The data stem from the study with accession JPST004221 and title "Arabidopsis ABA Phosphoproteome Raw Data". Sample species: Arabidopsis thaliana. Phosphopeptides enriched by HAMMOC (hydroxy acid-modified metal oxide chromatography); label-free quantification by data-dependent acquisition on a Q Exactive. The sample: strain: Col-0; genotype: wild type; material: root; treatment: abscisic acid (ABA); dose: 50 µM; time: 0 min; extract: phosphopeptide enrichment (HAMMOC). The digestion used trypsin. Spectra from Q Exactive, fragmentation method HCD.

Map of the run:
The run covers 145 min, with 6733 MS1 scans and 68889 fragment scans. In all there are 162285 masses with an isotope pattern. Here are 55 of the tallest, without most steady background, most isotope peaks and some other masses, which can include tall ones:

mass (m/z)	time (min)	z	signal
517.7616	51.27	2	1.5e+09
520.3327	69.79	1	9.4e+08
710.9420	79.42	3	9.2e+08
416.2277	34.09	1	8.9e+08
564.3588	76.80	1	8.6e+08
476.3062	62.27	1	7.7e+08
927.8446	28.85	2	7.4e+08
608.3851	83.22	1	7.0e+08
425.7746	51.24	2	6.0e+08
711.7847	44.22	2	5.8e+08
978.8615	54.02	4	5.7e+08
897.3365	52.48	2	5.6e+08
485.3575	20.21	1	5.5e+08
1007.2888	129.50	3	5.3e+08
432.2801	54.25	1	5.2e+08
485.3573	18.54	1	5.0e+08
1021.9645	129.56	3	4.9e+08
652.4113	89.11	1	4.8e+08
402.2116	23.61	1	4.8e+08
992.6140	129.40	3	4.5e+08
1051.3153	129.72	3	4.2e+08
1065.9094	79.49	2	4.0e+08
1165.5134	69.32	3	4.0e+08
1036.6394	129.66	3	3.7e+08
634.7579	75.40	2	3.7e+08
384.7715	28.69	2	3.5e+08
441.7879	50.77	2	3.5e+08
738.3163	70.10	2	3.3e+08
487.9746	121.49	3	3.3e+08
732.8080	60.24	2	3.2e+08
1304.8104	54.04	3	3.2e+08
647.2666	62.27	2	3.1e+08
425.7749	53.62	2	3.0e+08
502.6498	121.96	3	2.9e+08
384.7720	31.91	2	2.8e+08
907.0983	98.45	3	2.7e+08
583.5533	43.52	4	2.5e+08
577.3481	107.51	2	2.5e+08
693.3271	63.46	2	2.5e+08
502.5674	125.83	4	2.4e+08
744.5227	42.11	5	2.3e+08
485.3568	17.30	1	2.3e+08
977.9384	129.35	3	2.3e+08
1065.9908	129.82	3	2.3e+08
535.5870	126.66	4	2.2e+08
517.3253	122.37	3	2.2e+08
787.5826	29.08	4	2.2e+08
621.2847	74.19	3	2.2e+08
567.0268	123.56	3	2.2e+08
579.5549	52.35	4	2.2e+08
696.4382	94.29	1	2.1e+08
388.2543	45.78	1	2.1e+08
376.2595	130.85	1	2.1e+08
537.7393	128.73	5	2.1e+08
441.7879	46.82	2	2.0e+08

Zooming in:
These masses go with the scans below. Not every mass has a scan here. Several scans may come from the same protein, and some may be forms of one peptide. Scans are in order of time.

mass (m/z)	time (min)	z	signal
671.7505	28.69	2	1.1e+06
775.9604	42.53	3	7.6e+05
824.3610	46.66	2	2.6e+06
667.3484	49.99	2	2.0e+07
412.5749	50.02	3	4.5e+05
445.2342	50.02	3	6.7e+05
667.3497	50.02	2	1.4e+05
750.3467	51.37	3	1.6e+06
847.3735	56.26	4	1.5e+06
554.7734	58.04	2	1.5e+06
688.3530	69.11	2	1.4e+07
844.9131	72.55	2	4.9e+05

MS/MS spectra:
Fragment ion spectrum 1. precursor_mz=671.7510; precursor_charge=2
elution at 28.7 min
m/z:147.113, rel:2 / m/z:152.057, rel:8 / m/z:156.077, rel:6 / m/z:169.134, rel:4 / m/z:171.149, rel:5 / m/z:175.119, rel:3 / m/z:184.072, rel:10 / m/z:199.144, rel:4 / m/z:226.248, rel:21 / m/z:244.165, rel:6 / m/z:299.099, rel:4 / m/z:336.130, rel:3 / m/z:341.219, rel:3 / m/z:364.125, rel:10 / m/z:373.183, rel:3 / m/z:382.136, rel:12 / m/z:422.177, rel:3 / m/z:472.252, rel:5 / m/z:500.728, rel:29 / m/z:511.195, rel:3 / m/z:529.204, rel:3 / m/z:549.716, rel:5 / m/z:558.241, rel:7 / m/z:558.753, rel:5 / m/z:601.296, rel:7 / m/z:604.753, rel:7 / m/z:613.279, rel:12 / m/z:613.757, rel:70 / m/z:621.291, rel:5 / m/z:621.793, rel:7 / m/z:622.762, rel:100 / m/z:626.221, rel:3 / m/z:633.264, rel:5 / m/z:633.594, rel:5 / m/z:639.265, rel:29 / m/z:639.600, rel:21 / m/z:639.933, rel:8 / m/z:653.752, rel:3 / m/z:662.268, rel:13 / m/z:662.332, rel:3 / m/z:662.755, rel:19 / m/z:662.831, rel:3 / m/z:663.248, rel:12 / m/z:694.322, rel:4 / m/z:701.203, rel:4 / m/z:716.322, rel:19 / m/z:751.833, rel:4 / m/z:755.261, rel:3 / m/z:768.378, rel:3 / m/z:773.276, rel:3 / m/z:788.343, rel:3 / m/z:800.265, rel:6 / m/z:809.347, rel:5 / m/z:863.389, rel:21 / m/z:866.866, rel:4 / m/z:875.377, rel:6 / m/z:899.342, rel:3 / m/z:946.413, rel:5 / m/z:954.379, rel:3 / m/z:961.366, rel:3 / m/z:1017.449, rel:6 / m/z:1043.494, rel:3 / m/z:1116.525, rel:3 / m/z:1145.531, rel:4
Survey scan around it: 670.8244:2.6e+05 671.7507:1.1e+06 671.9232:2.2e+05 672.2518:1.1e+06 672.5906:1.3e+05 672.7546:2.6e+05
Call: EDHFDEVES(ph)R [99%]
Interpreted peaks:
- 175.119: y1
- 961.366: y7
- 549.716: y8^2
- 382.136: b3
- 529.204: b4
- 773.276: b6
- 373.183: y3-H3PO4
- 472.252: y4-H3PO4
- 601.296: y5-H3PO4
- 716.322: y6-H3PO4
- 863.389: y7-H3PO4
- 500.728: y8-H3PO4^2
- 558.241: y9-H3PO4^2
- 364.125: b3-H2O
- 511.195: b4-H2O
- 626.221: b5-H2O
- 755.261: b6-H2O
- 622.762: precursor-H3PO4^2

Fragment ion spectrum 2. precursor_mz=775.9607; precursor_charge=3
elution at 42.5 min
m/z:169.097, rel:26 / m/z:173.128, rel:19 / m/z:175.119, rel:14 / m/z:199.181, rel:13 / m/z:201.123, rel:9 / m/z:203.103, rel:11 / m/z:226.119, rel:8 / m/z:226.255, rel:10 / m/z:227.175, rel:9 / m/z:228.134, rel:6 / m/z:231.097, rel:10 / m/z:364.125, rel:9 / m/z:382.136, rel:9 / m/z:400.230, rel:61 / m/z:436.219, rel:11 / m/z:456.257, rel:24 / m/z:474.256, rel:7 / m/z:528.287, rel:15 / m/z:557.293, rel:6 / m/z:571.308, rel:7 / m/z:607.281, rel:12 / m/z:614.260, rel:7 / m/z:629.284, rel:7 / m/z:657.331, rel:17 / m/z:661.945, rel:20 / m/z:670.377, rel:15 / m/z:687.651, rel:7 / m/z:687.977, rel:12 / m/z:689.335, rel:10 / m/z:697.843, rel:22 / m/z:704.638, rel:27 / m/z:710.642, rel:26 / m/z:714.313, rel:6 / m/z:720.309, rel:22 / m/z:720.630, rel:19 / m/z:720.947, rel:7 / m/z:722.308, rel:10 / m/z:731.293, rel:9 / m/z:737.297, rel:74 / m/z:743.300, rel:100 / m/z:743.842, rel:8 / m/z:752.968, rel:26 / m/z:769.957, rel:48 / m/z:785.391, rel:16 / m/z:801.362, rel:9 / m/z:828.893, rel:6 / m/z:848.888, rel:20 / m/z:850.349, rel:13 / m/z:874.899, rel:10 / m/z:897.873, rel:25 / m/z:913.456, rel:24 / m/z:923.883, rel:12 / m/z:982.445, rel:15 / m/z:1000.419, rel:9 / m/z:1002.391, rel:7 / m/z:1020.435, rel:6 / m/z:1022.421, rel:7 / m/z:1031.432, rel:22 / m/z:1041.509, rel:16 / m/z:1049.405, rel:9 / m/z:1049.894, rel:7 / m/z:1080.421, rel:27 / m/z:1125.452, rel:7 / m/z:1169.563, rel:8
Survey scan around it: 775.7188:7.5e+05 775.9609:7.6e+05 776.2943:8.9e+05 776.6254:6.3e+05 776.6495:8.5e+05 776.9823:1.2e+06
Call: EDHFDEVES(ph)RS(ph)IDGNSSSR [90%]
Interpreted peaks:
- 175.119: y1
- 436.219: y4
- 607.281: y6
- 722.308: y7
- 1002.391: y9
- 382.136: b3
- 614.260: y11-H3PO4^2
- 850.349: y15-H3PO4^2
- 923.883: y16-H3PO4^2
- 364.125: b3-H2O
- 743.300: precursor-H3PO4^3
- 769.957: precursor-H2O^3
Probably co-isolated: LLSGEAVSSSPQQQQQEQPQR, charge 3, m/z 775.72; its peaks: b2 227.175, y3 400.230, y4 528.287, b6 571.308, y5 657.331, b7 670.377, y6 785.391, y7 913.456, y8 1041.509, y9 1169.563

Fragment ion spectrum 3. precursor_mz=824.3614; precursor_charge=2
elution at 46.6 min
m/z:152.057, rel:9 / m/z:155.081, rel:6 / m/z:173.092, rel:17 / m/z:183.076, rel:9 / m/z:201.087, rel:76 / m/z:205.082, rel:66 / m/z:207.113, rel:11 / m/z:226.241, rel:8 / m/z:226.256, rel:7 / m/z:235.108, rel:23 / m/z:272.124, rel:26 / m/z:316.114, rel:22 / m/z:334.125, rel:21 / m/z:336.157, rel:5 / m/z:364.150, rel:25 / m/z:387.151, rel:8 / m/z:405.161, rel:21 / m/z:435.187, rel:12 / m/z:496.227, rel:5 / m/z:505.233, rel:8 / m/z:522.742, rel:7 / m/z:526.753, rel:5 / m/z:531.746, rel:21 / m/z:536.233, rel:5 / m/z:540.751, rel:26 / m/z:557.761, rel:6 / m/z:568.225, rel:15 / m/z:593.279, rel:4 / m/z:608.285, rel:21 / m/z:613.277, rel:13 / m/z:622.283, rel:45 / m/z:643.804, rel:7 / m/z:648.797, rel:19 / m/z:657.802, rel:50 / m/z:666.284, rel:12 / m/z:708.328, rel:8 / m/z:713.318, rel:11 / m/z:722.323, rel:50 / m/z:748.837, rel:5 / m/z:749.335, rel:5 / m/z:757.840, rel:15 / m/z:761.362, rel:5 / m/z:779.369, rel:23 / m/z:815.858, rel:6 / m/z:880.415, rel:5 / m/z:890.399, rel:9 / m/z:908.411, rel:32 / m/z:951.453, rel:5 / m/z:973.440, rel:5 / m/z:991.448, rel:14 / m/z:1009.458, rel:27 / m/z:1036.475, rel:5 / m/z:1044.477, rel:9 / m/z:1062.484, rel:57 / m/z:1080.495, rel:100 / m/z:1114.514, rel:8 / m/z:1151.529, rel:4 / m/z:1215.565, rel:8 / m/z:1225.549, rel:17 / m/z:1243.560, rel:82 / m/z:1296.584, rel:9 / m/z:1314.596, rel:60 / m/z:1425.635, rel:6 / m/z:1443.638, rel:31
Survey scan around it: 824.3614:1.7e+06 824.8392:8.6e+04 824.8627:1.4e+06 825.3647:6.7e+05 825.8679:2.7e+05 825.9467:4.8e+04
Call: EAEQAHLETAYAEAD [99%]
Interpreted peaks:
- 205.082: y2
- 334.125: y3
- 405.161: y4
- 568.225: y5
- 201.087: b2
- 666.284: b6
- 779.369: b7
- 908.411: b8
- 1009.458: b9
- 505.233: b9^2
- 1080.495: b10
- 540.751: b10^2
- 1243.560: b11
- 622.283: b11^2
- 1314.596: b12
- 657.802: b12^2
- 1443.638: b13
- 722.323: b13^2
- 757.840: b14^2
- 316.114: y3-H2O
- 387.151: y4-H2O
- 183.076: b2-H2O
- 761.362: b7-H2O
- 890.399: b8-H2O
- 991.448: b9-H2O
- 496.227: b9-H2O^2
- 1062.484: b10-H2O
- 531.746: b10-H2O^2
- 1225.549: b11-H2O
- 613.277: b11-H2O^2
- 1296.584: b12-H2O
- 648.797: b12-H2O^2
- 1425.635: b13-H2O
- 713.318: b13-H2O^2
- 748.837: b14-H2O^2
- 749.335: b14-NH3^2
- 173.092: a2
- 880.415: a8
- 1215.565: a11
- 207.113: internal-AY-CO
- 235.108: internal-AY
- 272.124: internal-AEA
- 336.157: internal-TAY
- 364.150: internal-YAE
- 435.187: internal-AYAE

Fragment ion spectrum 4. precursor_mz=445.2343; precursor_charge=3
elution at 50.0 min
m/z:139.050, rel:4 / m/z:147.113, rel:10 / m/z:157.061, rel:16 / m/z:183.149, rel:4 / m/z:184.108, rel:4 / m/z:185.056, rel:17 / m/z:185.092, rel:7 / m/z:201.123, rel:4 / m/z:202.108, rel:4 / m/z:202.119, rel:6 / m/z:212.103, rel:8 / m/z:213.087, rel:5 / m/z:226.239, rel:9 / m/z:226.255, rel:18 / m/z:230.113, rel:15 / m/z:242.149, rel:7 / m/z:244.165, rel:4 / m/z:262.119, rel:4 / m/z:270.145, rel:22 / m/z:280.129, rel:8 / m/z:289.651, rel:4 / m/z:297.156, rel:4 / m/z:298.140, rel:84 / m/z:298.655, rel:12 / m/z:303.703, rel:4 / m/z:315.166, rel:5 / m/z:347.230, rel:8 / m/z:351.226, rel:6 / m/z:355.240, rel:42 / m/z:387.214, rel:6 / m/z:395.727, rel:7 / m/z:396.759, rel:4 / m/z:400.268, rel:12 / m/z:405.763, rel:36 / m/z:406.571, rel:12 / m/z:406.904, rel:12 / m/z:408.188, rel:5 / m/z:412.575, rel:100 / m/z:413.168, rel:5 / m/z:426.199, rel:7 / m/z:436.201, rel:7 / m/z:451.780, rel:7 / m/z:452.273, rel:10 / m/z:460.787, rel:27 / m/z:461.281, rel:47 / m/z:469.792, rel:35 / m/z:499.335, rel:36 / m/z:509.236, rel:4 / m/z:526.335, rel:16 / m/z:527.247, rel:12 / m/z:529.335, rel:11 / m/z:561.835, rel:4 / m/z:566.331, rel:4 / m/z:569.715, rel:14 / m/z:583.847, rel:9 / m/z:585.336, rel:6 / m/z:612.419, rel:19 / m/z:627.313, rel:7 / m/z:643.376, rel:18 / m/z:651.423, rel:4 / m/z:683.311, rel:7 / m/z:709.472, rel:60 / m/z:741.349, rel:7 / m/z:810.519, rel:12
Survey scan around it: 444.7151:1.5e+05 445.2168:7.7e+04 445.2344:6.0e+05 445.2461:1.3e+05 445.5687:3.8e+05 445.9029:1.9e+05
Call: S(ph)DLQTPLVRPK [99%]
Interpreted peaks:
- 147.113: y1
- 244.165: y2
- 400.268: y3
- 499.335: y4
- 612.419: y5
- 709.472: y6
- 355.240: y6^2
- 810.519: y7
- 405.763: y7^2
- 469.792: y8^2
- 526.335: y9^2
- 351.226: y9^3
- 583.847: y10^2
- 396.759: y7-H2O^2
- 460.787: y8-H2O^2
- 461.281: y8-NH3^2
- 185.056: b2-H3PO4
- 298.140: b3-H3PO4
- 426.199: b4-H3PO4
- 527.247: b5-H3PO4
- 412.575: precursor-H3PO4^3
- 202.119: internal-QT-CO
- 212.103: internal-QT-H2O
- 230.113: internal-QT
- 242.149: internal-LQ

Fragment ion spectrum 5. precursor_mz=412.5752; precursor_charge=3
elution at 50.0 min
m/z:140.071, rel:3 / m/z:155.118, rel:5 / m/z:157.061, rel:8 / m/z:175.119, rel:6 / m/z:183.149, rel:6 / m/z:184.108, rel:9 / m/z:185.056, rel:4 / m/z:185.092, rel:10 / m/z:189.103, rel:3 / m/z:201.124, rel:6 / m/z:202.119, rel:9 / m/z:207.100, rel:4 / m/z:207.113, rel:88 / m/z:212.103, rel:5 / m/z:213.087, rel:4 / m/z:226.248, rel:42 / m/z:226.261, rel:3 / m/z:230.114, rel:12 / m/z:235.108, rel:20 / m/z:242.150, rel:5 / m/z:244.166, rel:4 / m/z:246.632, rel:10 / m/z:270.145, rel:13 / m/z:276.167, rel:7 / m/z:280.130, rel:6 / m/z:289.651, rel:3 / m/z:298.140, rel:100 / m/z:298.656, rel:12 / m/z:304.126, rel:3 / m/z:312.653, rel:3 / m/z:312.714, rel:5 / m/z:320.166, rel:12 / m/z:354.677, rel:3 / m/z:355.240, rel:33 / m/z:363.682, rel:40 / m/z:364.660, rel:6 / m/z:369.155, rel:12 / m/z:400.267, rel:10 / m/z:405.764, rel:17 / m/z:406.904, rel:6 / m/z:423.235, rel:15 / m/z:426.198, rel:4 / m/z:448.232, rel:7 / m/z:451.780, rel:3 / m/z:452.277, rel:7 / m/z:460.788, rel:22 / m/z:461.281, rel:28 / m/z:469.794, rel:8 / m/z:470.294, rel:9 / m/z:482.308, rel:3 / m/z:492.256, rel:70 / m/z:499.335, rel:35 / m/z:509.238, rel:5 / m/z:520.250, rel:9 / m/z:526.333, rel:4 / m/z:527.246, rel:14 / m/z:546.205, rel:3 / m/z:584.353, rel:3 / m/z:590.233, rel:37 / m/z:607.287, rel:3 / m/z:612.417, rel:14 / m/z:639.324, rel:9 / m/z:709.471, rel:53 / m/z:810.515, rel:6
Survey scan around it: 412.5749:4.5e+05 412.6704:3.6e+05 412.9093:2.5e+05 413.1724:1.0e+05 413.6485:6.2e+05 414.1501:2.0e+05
Against scan 4, this peptide measures about 97.98 Da lighter. Shared peaks include scan 4's y4, y5, y6, y6^2, y7, y7^2, y8^2 and y9^2.
Call: S(-h2o)DLQTPLVRPK [60%] or SD(-h2o)LQTPLVRPK [30%]
These differ only in where the modification sits.
Interpreted peaks, taking the likeliest candidate:
- 244.166: y2
- 400.267: y3
- 499.335: y4
- 612.417: y5
- 709.471: y6
- 355.240: y6^2
- 810.515: y7
- 405.764: y7^2
- 469.794: y8^2
- 526.333: y9^2
- 185.056: b2
- 298.140: b3
- 426.198: b4
- 527.246: b5
- 482.308: y4-NH3
- 460.788: y8-H2O^2
- 461.281: y8-NH3^2
- 280.130: b3-H2O
- 509.238: b5-H2O
- 157.061: a2
- 270.145: a3
- 202.119: internal-QT-CO
- 212.103: internal-QT-H2O
- 230.114: internal-QT
- 242.150: internal-LQ
- 470.294: y8^2+i

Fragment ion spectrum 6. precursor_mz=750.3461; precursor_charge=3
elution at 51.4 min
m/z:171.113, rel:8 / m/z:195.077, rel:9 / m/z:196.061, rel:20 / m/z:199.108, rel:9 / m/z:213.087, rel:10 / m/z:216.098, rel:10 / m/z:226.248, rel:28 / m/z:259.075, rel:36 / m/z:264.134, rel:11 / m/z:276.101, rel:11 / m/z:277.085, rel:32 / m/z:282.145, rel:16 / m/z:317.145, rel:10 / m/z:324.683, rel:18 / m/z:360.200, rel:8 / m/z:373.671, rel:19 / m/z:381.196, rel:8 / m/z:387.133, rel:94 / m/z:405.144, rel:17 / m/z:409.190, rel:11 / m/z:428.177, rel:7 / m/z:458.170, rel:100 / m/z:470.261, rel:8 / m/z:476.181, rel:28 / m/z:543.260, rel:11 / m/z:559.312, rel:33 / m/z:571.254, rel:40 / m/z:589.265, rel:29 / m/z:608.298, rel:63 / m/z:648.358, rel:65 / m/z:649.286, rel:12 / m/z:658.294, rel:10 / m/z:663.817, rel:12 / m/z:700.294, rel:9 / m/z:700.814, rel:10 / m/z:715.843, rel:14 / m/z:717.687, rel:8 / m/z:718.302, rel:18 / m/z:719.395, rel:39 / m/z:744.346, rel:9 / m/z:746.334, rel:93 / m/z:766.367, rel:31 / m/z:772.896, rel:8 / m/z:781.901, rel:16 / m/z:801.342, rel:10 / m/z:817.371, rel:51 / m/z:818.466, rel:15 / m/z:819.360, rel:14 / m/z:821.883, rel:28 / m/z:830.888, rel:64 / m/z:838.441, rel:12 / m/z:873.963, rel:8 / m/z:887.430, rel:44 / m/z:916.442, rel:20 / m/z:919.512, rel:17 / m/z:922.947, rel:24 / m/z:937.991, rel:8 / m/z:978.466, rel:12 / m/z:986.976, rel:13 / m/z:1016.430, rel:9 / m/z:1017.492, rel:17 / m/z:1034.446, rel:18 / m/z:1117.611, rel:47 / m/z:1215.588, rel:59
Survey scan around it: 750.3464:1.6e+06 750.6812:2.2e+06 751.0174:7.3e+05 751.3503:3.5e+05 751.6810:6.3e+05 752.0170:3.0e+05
Call: EM(ox)QAIETSQPTTVAPAVHS(ph)R [99%]
Interpreted peaks:
- 649.286: y5
- 746.334: y6
- 373.671: y6^2
- 817.371: y7
- 409.190: y7^2
- 916.442: y8
- 1017.492: y9
- 1215.588: y11
- 608.298: y11^2
- 715.843: y13^2
- 766.367: y14^2
- 830.888: y15^2
- 887.430: y16^2
- 922.947: y17^2
- 986.976: y18^2
- 277.085: b2
- 405.144: b3
- 476.181: b4
- 589.265: b5
- 718.302: b6
- 819.360: b7
- 1034.446: b9
- 381.196: y3-H3PO4
- 648.358: y6-H3PO4
- 324.683: y6-H3PO4^2
- 719.395: y7-H3PO4
- 360.200: y7-H3PO4^2
- 818.466: y8-H3PO4
- 919.512: y9-H3PO4
- 1117.611: y11-H3PO4
- 559.312: y11-H3PO4^2
- 663.817: y12-NH3^2
- 781.901: y15-H3PO4^2
- 821.883: y15-H2O^2
- 838.441: y16-H3PO4^2
- 873.963: y17-H3PO4^2
- 937.991: y18-H3PO4^2
- 978.466: y18-NH3^2
- 213.087: b2-CH4SO
- 259.075: b2-H2O
- 387.133: b3-H2O
- 458.170: b4-H2O
- 571.254: b5-H2O
- 700.294: b6-H2O
- 801.342: b7-H2O
- 1016.430: b9-H2O
- 717.687: precursor-H3PO4^3
- 744.346: precursor-H2O^3
- 171.113: internal-VA
- 199.108: internal-PT
- 216.098: internal-SQ
- 276.101: internal-M(ox)Q
- 317.145: internal-TSQ
- 470.261: internal-PTTVA

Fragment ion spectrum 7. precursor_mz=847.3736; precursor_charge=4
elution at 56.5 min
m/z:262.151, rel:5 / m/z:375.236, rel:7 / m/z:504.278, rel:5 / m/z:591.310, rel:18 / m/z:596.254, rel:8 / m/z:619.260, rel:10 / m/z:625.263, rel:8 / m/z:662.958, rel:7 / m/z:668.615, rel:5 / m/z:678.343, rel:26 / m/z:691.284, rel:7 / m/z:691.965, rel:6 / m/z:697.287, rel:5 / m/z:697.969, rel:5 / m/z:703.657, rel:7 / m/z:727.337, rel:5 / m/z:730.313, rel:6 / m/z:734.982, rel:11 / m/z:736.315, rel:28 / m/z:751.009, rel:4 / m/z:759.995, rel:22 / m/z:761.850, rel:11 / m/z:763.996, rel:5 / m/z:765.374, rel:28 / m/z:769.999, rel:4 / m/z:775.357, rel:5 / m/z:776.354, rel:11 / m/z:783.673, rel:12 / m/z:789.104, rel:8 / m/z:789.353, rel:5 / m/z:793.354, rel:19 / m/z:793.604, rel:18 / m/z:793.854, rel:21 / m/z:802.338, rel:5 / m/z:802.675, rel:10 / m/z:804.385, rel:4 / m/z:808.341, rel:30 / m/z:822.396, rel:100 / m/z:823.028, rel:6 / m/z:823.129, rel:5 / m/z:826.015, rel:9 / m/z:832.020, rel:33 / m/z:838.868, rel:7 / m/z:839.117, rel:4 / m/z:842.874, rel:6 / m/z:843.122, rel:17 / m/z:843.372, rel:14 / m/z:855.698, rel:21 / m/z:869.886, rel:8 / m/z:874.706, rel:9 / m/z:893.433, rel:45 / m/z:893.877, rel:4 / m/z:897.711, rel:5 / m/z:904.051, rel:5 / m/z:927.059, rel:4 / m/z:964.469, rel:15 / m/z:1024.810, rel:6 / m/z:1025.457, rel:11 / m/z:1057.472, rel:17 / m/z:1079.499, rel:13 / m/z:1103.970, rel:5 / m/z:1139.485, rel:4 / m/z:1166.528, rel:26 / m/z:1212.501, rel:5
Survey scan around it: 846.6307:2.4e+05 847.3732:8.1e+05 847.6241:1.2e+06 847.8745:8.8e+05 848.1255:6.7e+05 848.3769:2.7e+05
Call: unassigned

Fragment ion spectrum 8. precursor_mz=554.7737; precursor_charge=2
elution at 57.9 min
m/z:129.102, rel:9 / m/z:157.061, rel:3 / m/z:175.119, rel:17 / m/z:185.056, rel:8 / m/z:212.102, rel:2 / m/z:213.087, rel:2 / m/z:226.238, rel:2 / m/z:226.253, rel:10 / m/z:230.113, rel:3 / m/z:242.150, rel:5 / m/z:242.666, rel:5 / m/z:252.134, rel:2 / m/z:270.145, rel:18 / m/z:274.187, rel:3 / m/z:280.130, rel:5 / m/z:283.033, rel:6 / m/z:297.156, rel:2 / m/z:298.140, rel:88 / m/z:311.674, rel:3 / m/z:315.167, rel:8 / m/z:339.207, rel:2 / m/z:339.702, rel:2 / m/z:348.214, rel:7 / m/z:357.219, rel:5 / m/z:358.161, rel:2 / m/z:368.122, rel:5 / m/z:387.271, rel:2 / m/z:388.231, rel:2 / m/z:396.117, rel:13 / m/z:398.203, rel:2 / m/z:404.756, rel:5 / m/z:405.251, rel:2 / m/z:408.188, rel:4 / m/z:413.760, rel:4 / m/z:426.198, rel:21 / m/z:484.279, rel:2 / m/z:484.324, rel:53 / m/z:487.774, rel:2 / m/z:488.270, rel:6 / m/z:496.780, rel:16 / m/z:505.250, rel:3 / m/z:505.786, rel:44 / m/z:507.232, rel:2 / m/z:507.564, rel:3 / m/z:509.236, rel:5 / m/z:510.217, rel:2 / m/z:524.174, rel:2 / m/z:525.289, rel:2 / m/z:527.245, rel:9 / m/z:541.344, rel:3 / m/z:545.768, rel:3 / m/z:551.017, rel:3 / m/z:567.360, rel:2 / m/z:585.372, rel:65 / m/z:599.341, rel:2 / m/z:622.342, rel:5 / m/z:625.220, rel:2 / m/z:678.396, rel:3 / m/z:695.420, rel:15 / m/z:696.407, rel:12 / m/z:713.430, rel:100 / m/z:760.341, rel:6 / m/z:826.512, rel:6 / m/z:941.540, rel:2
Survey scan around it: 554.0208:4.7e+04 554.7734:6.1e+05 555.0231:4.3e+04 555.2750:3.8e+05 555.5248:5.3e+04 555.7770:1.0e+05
Relative to scan 4, this peptide measures about 225.15 Da lighter. Moved by the same mass, divided by the ion's charge: that scan's y3 to 175.119 (y1 here), y4 to 274.187 (y2 here), y5 to 387.271 (y3 here), y6 to 484.324 (y4 here), y6^2 to 242.666 (y4^2 here).
Call: S(ph)DLQTPLVR [99%]
Interpreted peaks:
- 175.119: y1
- 274.187: y2
- 387.271: y3
- 484.324: y4
- 242.666: y4^2
- 585.372: y5
- 713.430: y6
- 357.219: y6^2
- 826.512: y7
- 413.760: y7^2
- 941.540: y8
- 283.033: b2
- 396.117: b3
- 524.174: b4
- 625.220: b5
- 567.360: y5-H2O
- 695.420: y6-H2O
- 696.407: y6-NH3
- 348.214: y6-H2O^2
- 404.756: y7-H2O^2
- 405.251: y7-NH3^2
- 185.056: b2-H3PO4
- 298.140: b3-H3PO4
- 426.198: b4-H3PO4
- 527.245: b5-H3PO4
- 368.122: a3
- 505.786: precursor-H3PO4^2
- 545.768: precursor-H2O^2
- 212.102: internal-QT-H2O
- 230.113: internal-QT
- 242.150: internal-LQ

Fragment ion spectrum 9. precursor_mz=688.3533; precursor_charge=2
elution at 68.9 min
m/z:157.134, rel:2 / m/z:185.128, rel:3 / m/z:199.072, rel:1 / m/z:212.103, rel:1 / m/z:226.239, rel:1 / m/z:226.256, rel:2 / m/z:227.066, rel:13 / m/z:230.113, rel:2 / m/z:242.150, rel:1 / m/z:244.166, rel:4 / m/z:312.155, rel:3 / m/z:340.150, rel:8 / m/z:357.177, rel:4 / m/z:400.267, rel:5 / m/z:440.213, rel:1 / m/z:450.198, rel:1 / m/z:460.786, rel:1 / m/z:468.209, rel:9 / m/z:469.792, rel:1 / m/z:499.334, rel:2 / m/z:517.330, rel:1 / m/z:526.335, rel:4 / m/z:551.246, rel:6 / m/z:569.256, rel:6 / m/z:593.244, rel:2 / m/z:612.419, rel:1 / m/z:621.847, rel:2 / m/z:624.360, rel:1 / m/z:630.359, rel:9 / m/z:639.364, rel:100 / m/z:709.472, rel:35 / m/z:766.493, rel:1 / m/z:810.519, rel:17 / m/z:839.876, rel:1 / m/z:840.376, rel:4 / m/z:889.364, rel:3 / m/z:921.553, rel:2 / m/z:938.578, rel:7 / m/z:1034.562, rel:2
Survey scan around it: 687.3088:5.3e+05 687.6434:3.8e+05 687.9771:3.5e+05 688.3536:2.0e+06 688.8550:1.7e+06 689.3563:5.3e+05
Relative to scan 4, this peptide measures about 42.01 Da heavier. The peaks in common include scan 4's y2, y3, y4, y5, y6, y7, y8^2 and y9^2.
Call: (ac)-S(ph)DLQTPLVRPK [99%]
Interpreted peaks:
- 244.166: y2
- 400.267: y3
- 499.334: y4
- 612.419: y5
- 709.472: y6
- 810.519: y7
- 938.578: y8
- 469.792: y8^2
- 526.335: y9^2
- 921.553: y8-NH3
- 460.786: y8-H2O^2
- 517.330: y9-H2O^2
- 227.066: b2-H3PO4
- 340.150: b3-H3PO4
- 468.209: b4-H3PO4
- 569.256: b5-H3PO4
- 1034.562: b9-H3PO4
- 639.364: precursor-H3PO4^2
- 212.103: internal-QT-H2O
- 230.113: internal-QT
- 242.150: internal-LQ
- 357.177: internal-DLQ

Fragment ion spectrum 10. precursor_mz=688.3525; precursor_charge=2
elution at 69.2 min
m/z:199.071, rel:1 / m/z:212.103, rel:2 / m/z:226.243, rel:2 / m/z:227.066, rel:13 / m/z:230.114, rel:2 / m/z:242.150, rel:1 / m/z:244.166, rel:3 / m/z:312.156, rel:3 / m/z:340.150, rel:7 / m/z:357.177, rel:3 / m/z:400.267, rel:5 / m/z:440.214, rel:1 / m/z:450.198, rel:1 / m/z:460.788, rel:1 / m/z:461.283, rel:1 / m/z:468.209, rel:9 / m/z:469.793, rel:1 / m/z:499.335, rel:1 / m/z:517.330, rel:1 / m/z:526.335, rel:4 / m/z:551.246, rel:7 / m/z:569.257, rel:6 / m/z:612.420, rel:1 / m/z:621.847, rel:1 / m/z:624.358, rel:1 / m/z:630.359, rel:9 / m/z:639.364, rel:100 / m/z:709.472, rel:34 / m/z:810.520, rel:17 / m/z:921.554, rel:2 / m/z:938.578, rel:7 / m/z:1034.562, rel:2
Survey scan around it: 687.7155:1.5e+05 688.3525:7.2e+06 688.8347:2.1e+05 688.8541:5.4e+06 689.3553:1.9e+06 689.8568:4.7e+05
Same precursor as scan 9 and at about the same time. The peaks in common include that scan's y3, y4, y5, y6, y7, y8, y8^2 and y9^2.
Call: (ac)-S(ph)DLQTPLVRPK [99%]
Interpreted peaks:
- 244.166: y2
- 400.267: y3
- 499.335: y4
- 612.420: y5
- 709.472: y6
- 810.520: y7
- 938.578: y8
- 469.793: y8^2
- 526.335: y9^2
- 921.554: y8-NH3
- 460.788: y8-H2O^2
- 461.283: y8-NH3^2
- 517.330: y9-H2O^2
- 227.066: b2-H3PO4
- 340.150: b3-H3PO4
- 468.209: b4-H3PO4
- 569.257: b5-H3PO4
- 1034.562: b9-H3PO4
- 639.364: precursor-H3PO4^2
- 212.103: internal-QT-H2O
- 230.114: internal-QT
- 242.150: internal-LQ
- 357.177: internal-DLQ

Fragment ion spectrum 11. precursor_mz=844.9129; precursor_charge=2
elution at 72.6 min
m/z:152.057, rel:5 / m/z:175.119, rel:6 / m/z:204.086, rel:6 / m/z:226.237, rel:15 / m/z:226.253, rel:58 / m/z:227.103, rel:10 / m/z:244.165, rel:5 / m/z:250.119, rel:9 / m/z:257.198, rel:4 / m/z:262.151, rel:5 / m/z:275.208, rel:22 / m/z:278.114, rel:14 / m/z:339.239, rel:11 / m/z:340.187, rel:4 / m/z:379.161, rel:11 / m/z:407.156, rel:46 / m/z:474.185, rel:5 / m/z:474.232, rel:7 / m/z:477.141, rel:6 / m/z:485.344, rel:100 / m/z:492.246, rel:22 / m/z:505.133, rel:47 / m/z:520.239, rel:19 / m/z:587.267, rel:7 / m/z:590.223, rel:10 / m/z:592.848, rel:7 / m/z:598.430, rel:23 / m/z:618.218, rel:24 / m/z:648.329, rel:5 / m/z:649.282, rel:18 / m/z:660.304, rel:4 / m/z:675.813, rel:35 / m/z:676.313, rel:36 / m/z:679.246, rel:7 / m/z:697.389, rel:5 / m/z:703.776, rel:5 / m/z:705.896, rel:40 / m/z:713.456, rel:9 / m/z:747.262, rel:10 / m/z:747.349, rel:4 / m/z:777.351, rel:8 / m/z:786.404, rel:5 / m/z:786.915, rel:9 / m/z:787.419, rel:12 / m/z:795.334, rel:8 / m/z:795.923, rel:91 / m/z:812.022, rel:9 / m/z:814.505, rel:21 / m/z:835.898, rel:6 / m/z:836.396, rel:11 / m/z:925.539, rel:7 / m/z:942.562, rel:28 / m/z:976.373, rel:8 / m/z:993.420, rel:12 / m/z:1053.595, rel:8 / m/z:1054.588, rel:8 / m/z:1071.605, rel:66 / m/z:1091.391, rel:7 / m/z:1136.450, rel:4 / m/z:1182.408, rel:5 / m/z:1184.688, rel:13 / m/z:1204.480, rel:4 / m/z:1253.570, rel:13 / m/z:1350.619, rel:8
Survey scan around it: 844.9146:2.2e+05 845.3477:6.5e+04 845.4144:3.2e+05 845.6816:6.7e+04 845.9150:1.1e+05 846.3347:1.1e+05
Call: (pyro)-QS(ph)PEIEQTDIPIKK [99%]
Interpreted peaks:
- 275.208: y2
- 485.344: y4
- 598.430: y5
- 713.456: y6
- 814.505: y7
- 942.562: y8
- 1071.605: y9
- 1184.688: y10
- 592.848: y10^2
- 705.896: y12^2
- 505.133: b4
- 618.218: b5
- 747.262: b6
- 976.373: b8
- 1091.391: b9
- 1204.480: b10
- 257.198: y2-H2O
- 925.539: y8-NH3
- 1053.595: y9-H2O
- 1054.588: y9-NH3
- 697.389: y12-NH3^2
- 278.114: b3-H3PO4
- 407.156: b4-H3PO4
- 520.239: b5-H3PO4
- 649.282: b6-H3PO4
- 993.420: b9-H3PO4
- 477.141: a4
- 590.223: a5
- 795.923: precursor-H3PO4^2
- 835.898: precursor-H2O^2
- 836.396: precursor-NH3^2
- 227.103: internal-PE
- 339.239: internal-PIK
- 340.187: internal-PEI
- 474.185: internal-EQTD

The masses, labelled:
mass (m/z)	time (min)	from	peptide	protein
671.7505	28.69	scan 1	EDHFDEVES(ph)R	At4g31130 (Q9M089)
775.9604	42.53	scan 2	EDHFDEVES(ph)RS(ph)IDGNSSSR	At4g31130 (Q9M089)
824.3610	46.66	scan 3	EAEQAHLETAYAEAD	DIM
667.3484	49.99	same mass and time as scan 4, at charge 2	S(ph)DLQTPLVRPK	DIM
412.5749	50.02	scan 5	S(-h2o)DLQTPLVRPK (site uncertain)	DIM
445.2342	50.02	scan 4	S(ph)DLQTPLVRPK	DIM
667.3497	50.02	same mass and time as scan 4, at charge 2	S(ph)DLQTPLVRPK	DIM
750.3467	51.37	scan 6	EM(ox)QAIETSQPTTVAPAVHS(ph)R	hypothetical protein (A0A384LIF9)
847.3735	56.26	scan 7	unknown	-
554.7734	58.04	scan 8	S(ph)DLQTPLVR	DIM
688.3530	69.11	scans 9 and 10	(ac)-S(ph)DLQTPLVRPK	DIM
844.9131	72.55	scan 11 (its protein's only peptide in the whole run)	(pyro)-QS(ph)PEIEQTDIPIKK	WRKY18 (rests on one peptide)

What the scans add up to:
- Scans 1 and 2: 2 peptides of At4g31130 (At4g31130, Q9M089). These scans cover residues 169-187 of its 195 residues.
- Scans 3, 4, 5, 8, 9 and 10: 3 peptides of Delta(24)-sterol reductase (DIM, Q39085). These scans cover residues 2-12 and 547-561 of its 561 residues.